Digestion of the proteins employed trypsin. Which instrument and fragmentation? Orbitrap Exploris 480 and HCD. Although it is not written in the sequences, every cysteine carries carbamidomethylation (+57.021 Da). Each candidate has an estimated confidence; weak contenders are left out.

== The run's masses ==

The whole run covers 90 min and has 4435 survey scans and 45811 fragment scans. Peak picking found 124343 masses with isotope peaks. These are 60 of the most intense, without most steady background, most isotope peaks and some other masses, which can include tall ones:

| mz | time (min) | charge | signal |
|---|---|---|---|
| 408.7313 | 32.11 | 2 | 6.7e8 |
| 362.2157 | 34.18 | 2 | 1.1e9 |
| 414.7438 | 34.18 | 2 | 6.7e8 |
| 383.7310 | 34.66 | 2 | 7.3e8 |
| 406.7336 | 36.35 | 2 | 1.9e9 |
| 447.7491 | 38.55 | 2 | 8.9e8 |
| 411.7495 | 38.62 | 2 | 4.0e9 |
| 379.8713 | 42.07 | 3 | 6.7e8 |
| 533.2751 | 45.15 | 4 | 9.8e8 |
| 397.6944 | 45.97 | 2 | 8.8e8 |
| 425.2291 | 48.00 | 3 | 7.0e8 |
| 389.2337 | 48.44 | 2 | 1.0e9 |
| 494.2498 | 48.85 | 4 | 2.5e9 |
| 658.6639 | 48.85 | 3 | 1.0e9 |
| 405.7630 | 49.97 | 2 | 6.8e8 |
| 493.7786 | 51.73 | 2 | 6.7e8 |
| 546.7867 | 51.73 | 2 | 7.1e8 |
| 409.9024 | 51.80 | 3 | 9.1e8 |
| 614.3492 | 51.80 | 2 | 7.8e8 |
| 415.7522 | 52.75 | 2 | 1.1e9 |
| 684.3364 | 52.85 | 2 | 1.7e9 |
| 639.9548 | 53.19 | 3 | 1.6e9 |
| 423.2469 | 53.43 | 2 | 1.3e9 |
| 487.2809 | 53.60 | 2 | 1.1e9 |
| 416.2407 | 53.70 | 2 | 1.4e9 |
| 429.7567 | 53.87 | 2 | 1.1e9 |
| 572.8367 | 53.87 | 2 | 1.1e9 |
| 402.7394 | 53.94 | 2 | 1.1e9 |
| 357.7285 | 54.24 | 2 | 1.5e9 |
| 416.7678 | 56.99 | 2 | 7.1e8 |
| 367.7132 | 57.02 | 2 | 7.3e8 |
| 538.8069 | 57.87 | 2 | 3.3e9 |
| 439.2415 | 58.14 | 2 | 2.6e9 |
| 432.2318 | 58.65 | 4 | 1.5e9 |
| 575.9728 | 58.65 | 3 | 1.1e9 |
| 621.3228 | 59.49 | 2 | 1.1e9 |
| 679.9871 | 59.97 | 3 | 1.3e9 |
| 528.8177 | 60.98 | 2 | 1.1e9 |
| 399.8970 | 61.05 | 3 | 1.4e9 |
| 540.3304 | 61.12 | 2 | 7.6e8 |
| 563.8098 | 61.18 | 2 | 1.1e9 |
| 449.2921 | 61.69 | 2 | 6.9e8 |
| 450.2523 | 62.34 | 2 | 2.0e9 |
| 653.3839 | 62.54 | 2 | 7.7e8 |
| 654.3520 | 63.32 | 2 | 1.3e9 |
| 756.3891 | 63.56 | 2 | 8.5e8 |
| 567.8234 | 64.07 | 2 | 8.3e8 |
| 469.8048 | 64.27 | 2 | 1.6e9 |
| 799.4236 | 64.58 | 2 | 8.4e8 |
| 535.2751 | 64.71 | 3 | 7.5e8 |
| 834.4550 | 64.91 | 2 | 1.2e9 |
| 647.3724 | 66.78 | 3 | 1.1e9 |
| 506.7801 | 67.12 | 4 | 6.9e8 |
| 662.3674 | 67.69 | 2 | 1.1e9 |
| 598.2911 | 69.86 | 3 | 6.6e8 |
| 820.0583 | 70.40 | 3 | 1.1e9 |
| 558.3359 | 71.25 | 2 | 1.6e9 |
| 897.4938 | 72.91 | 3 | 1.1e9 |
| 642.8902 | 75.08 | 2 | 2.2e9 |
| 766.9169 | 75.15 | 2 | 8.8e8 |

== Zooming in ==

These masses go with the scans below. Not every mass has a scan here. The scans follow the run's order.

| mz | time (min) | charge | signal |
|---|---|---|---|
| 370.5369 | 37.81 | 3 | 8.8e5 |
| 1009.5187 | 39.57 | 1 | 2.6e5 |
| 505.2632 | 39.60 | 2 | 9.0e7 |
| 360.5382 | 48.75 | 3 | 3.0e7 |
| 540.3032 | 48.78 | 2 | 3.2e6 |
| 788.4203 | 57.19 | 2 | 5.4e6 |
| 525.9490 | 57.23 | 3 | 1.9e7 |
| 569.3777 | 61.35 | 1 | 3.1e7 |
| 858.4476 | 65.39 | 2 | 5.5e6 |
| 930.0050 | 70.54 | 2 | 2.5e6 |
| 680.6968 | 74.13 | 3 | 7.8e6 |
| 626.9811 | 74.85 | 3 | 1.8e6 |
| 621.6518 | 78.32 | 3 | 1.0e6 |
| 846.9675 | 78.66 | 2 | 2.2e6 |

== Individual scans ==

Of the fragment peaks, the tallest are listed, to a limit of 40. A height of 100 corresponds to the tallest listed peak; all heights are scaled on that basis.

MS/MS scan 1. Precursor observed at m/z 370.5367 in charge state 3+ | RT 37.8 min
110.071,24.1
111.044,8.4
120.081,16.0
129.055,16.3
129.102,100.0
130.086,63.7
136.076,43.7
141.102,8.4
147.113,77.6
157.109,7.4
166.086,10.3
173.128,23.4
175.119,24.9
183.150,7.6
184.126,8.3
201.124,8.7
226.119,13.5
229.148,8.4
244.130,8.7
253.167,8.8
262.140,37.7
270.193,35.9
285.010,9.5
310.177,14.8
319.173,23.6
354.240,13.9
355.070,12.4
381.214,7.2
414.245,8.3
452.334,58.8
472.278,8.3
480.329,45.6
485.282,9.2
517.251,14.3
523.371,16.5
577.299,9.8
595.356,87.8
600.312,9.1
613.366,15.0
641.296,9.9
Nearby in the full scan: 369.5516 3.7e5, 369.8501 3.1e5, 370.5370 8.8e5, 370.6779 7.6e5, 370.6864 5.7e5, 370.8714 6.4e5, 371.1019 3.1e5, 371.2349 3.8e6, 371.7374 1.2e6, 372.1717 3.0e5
Top hit: IRGSADSIYK (confident, 99%)
Fragment ions:
y1: 147.113
y2: 310.177
b2: 270.193
b4: 414.245
b5: 485.282
b6: 600.312
y1-H2O: 129.102
y1-NH3: 130.086
b2-NH3: 253.167
immonium Y: 136.076

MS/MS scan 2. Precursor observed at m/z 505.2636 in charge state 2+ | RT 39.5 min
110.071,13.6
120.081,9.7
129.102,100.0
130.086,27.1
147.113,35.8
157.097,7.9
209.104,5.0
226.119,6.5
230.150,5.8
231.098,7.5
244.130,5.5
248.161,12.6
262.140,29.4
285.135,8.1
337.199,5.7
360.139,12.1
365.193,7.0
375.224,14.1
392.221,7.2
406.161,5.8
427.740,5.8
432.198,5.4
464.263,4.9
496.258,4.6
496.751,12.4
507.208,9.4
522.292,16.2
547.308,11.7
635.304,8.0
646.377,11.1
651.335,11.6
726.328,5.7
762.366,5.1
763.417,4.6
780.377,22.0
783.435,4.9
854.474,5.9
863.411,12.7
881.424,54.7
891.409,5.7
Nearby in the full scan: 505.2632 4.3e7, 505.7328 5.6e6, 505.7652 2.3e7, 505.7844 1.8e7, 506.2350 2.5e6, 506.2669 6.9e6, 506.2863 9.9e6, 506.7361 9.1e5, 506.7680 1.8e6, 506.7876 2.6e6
Top hit: KTEEFLDK (confident, 99%)
Fragment ions:
y1: 147.113
y2: 262.140
y3: 375.224
y4: 522.292
y5: 651.335
y6: 780.377
y7: 881.424
b2: 230.150
b5: 635.304
b7: 863.411
y1-H2O: 129.102
y1-NH3: 130.086
y2-H2O: 244.130
y6-H2O: 762.366
p-H2O 2+: 496.258
p-NH3 2+: 496.751
internal-TE: 231.098
internal-TEE: 360.139
internal-EEF: 406.161
internal-TEEF: 507.208
immonium F: 120.081
Probably mixed in: GVAHVGLETK (2+, m/z 505.78): b2 157.097, y2 248.161, b4 365.193, b5 464.263, y5 547.308, y6 646.377, y7 783.435, y8 854.474

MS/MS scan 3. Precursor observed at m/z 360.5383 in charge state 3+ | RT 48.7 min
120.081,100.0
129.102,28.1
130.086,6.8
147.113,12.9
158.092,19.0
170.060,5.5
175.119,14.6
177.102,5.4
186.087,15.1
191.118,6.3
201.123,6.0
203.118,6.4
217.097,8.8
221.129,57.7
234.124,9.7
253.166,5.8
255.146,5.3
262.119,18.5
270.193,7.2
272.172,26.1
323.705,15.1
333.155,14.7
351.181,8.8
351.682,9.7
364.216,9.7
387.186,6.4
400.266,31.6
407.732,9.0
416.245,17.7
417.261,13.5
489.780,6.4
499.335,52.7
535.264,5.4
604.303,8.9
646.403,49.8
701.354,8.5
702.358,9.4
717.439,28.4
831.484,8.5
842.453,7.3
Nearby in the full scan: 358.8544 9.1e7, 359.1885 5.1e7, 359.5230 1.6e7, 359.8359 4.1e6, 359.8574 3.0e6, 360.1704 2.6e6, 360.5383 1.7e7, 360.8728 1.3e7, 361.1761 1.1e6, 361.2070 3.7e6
Top hit: TFNAFVKPR (confident, 99%)
Fragment ions:
y1: 175.119
y2: 272.172
y3: 400.266
y4: 499.335
y5: 646.403
y5 2+: 323.705
y6: 717.439
y7: 831.484
y7 2+: 416.245
y8 2+: 489.780
y1-NH3: 158.092
y2-NH3: 255.146
y7-NH3 2+: 407.732
a2: 221.129
internal-NA: 186.087
internal-FN-CO: 234.124
internal-FN: 262.119
internal-FNA: 333.155
immonium F: 120.081

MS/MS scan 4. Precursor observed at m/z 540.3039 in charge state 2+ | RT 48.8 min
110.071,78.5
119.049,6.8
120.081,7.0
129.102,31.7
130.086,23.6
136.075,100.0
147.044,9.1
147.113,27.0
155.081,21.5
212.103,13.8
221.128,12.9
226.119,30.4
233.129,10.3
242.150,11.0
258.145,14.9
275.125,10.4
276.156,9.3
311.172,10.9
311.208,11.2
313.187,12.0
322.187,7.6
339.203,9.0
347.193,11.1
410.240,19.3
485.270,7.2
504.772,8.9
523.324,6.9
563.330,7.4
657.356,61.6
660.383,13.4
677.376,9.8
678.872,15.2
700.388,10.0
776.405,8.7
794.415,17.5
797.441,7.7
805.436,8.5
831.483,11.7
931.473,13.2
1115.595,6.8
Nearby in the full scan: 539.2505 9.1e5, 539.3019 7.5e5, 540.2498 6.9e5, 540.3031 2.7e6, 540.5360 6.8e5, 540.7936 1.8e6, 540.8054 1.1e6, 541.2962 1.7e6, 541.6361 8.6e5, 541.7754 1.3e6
Top hit: TFNAFVKPR (possible, 60%); or LADKTFKEK (unlikely, 5%); or other (unlikely, 35%)
The fragments do not clearly separate these candidates.
Fragment ions under the best match:
y7: 831.483
a2: 221.128
immonium F: 120.081

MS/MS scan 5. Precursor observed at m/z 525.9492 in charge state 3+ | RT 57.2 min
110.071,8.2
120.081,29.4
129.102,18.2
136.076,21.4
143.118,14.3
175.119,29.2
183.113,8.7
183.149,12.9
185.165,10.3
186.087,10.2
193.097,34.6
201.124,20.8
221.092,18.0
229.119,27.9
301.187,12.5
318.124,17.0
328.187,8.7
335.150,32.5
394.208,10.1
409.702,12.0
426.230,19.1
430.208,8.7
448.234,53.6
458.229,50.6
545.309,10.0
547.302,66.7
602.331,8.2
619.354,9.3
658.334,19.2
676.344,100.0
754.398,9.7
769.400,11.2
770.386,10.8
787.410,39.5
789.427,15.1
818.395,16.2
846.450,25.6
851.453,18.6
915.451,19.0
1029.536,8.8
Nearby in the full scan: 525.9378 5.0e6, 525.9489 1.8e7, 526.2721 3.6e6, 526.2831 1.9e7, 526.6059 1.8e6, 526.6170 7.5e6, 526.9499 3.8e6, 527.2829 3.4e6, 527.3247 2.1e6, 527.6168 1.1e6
Top hit: KATPFGQGLEVICR (confident, 99%)
Fragment ions:
y1: 175.119
y2: 335.150
y3: 448.234
y4: 547.302
y5: 676.344
y6: 789.427
y7: 846.450
b3: 301.187
b5: 545.309
b6: 602.331
b8: 787.410
b8 2+: 394.208
b10: 1029.536
y2-NH3: 318.124
y5-H2O: 658.334
b2-NH3: 183.113
b8-H2O: 769.400
b8-NH3: 770.386
internal-GQ: 186.087
internal-EV-CO: 201.124
internal-EV: 229.119
internal-PFGQ: 430.208
immonium F: 120.081

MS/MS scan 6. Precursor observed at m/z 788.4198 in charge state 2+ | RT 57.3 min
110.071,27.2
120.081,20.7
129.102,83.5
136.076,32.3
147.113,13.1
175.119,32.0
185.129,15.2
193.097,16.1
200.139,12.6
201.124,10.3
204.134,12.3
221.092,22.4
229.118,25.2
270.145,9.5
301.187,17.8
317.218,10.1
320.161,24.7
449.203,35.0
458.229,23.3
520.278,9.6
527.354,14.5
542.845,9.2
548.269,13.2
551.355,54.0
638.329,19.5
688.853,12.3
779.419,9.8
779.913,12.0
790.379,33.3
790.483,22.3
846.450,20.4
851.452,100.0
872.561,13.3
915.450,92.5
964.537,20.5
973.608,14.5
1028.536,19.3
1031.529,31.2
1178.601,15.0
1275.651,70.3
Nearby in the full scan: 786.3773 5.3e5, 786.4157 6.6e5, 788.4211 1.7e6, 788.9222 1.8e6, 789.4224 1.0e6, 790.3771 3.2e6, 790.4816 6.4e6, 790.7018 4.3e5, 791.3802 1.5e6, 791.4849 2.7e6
Same neutral mass as scan 5, in a different charge state and at about the same time. Recurring here: scan 5's b3, y1 and y7.
Top hit: KATPFGQGLEVICR (probable, 90%)
Fragment ions:
y1: 175.119
y7: 846.450
y9: 1031.529
y10: 1178.601
y11: 1275.651
y11 2+: 638.329
y12 2+: 688.853
b2: 200.139
b3: 301.187
p-H2O 2+: 779.419
p-NH3 2+: 779.913
internal-ATP: 270.145
immonium F: 120.081

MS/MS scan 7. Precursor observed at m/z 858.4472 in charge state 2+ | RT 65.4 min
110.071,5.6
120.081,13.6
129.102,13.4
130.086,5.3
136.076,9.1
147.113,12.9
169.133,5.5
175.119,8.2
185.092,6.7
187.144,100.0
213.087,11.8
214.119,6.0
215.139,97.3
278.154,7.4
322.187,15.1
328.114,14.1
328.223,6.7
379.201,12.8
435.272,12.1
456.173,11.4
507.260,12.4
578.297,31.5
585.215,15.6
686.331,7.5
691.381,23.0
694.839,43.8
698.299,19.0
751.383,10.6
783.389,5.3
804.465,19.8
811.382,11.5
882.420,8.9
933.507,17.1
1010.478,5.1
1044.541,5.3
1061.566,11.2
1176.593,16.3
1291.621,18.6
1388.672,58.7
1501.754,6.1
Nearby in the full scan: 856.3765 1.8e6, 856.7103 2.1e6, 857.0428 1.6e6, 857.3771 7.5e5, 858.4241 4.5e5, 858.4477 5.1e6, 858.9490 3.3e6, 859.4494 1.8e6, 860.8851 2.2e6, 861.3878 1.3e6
Top hit: TILPDDQELLAQTMK (confident, 99%)
Fragment ions:
y1: 147.113
y2: 278.154
y3: 379.201
y4: 507.260
y5: 578.297
y6: 691.381
y7: 804.465
y8: 933.507
y9: 1061.566
y10: 1176.593
y11: 1291.621
y12: 1388.672
y12 2+: 694.839
y13: 1501.754
y13 2+: 751.383
b2: 215.139
b3: 328.223
b7: 783.389
y1-H2O: 129.102
y1-NH3: 130.086
y9-NH3: 1044.541
y12-NH3 2+: 686.331
a2: 187.144
internal-PD-CO: 185.092
internal-PD: 213.087
internal-PDD: 328.114
internal-PDDQ: 456.173
internal-PDDQE: 585.215
internal-PDDQEL: 698.299

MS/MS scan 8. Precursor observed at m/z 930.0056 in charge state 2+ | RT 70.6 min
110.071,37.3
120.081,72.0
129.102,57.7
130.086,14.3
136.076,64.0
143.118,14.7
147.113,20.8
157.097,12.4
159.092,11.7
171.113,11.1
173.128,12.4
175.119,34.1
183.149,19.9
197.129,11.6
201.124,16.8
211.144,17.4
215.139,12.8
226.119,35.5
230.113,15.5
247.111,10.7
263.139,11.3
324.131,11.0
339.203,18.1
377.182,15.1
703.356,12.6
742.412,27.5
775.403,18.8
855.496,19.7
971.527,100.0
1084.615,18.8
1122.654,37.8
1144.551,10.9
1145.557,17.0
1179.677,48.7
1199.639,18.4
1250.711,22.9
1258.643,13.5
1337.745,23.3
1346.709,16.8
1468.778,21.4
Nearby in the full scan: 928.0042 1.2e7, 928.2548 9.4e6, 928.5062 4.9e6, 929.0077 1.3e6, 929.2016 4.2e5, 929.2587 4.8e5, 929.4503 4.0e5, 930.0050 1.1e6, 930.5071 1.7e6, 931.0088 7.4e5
Top hit: LGITQFDIPVGTLSGGQR (probable, 90%)
Fragment ions:
y1: 175.119
y10: 971.527
y12: 1199.639
y13: 1346.709
b2: 171.113
b7: 775.403
b13-H2O: 1337.745
a2: 143.118
immonium F: 120.081
Probably mixed in: VYNFSAGPAVLPEEVLR (2+, m/z 931.00): b2 263.139, b3 377.182, y6 742.412, y7 855.496, y10 1122.654, y11 1179.677, y12 1250.711

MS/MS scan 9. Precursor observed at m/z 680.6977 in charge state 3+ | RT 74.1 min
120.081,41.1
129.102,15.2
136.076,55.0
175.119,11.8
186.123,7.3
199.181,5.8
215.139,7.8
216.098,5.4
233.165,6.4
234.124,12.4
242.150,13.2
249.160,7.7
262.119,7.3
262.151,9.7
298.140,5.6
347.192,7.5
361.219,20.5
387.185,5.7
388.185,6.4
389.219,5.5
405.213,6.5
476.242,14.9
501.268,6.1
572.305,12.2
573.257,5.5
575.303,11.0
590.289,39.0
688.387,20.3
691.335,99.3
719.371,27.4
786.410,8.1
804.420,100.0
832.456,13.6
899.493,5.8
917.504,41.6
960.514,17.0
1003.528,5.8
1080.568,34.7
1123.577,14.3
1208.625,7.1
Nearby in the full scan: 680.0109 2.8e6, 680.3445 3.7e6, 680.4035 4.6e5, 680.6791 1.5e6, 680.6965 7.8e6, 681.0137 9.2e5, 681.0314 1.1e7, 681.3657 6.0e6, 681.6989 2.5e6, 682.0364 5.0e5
Top hit: GKDSLAFLQYLLTNDVSR (confident, 99%)
Fragment ions:
y1: 175.119
y2: 262.151
y3: 361.219
y4: 476.242
y5: 590.289
y6: 691.335
y7: 804.420
y8: 917.504
y9: 1080.568
y10: 1208.625
b2: 186.123
b4: 388.185
b5: 501.268
b6: 572.305
b7: 719.371
b8: 832.456
b9: 960.514
b10: 1123.577
y5-NH3: 573.257
y7-H2O: 786.410
y8-H2O: 899.493
internal-LT: 215.139
internal-TN: 216.098
internal-LQ: 242.150
internal-DSLA: 387.185
internal-FLQ: 389.219
internal-LQY: 405.213
immonium F: 120.081
immonium Y: 136.076

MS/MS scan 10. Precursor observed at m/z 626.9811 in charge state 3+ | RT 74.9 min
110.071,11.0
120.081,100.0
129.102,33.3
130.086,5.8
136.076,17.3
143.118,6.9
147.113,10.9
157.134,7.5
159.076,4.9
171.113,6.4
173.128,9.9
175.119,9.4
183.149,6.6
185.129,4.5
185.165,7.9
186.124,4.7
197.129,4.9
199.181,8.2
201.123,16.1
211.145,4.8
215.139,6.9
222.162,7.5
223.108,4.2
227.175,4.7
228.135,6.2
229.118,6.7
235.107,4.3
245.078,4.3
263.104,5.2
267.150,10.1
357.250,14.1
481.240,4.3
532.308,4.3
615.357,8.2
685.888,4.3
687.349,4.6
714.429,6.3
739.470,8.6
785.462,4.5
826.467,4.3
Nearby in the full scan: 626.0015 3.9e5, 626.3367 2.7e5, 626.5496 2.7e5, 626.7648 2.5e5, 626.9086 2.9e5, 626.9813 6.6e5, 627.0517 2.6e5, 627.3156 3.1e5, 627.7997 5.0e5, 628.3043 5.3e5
Top hit: EDIFALEM[+15.9949]EAVQQALR (probable, 90%)
Fragment ions:
y1: 175.119
y5: 615.357
y6: 714.429
y7: 785.462
b2: 245.078
immonium F: 120.081

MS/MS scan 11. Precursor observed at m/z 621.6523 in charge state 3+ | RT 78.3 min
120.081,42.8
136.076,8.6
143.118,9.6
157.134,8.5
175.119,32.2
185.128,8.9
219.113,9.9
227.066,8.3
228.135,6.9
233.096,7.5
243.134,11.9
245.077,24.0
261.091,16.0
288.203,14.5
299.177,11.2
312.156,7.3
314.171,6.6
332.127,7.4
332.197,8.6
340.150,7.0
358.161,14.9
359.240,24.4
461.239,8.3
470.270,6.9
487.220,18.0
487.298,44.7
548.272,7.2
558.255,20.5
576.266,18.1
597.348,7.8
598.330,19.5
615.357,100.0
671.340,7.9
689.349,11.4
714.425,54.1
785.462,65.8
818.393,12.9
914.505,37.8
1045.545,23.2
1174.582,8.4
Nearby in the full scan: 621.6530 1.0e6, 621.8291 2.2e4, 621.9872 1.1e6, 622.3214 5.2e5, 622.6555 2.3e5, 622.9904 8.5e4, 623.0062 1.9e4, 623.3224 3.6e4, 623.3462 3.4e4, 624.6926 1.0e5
Relative to scan 10, the neutral mass is about 15.99 Da lighter. The peaks in common include scan 10's b2, y1, y5, y6 and y7.
Top hit: EDIFALEMEAVQQALR (probable, 90%)
Fragment ions:
y1: 175.119
y2: 288.203
y3: 359.240
y4: 487.298
y5: 615.357
y6: 714.425
y7: 785.462
y8: 914.505
y9: 1045.545
y10: 1174.582
b2: 245.077
b3: 358.161
b5: 576.266
b6: 689.349
b7: 818.393
y4-NH3: 470.270
y5-NH3: 598.330
b2-H2O: 227.066
b3-H2O: 340.150
b4-H2O: 487.220
b5-H2O: 558.255
b6-H2O: 671.340
a5: 548.272
internal-AL-CO: 157.134
internal-AL: 185.128
internal-FA: 219.113
internal-VQ: 228.135
internal-EM-CO: 233.096
internal-LE: 243.134
internal-EM: 261.091
internal-ALE: 314.171
internal-MEA: 332.127
internal-IFA: 332.197
internal-FALE: 461.239
immonium F: 120.081

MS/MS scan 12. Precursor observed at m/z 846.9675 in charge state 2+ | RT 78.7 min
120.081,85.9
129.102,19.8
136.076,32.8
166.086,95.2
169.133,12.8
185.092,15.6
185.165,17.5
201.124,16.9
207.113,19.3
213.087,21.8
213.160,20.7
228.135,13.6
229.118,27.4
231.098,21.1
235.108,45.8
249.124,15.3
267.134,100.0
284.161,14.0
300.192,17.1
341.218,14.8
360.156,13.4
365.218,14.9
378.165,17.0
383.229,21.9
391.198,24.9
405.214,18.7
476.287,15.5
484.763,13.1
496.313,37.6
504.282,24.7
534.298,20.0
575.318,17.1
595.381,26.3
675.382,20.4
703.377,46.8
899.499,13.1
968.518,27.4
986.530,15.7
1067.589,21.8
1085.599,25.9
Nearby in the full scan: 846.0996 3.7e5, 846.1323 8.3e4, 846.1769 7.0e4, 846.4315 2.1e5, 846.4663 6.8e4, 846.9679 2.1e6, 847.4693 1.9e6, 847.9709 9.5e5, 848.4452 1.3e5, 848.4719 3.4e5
Top hit: no confident match

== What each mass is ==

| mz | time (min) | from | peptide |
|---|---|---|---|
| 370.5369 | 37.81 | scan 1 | IRGSADSIYK |
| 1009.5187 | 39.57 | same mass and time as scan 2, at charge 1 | KTEEFLDK |
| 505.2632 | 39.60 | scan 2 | KTEEFLDK |
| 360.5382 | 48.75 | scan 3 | TFNAFVKPR |
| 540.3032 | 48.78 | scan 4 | TFNAFVKPR (uncertain) |
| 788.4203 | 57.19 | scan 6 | KATPFGQGLEVICR |
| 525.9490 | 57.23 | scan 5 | KATPFGQGLEVICR |
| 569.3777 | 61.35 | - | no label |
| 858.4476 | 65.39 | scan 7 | TILPDDQELLAQTMK |
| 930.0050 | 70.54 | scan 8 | LGITQFDIPVGTLSGGQR |
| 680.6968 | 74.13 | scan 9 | GKDSLAFLQYLLTNDVSR |
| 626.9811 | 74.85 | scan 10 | EDIFALEM[+15.9949]EAVQQALR |
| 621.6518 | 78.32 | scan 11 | EDIFALEMEAVQQALR |
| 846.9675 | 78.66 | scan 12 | no label |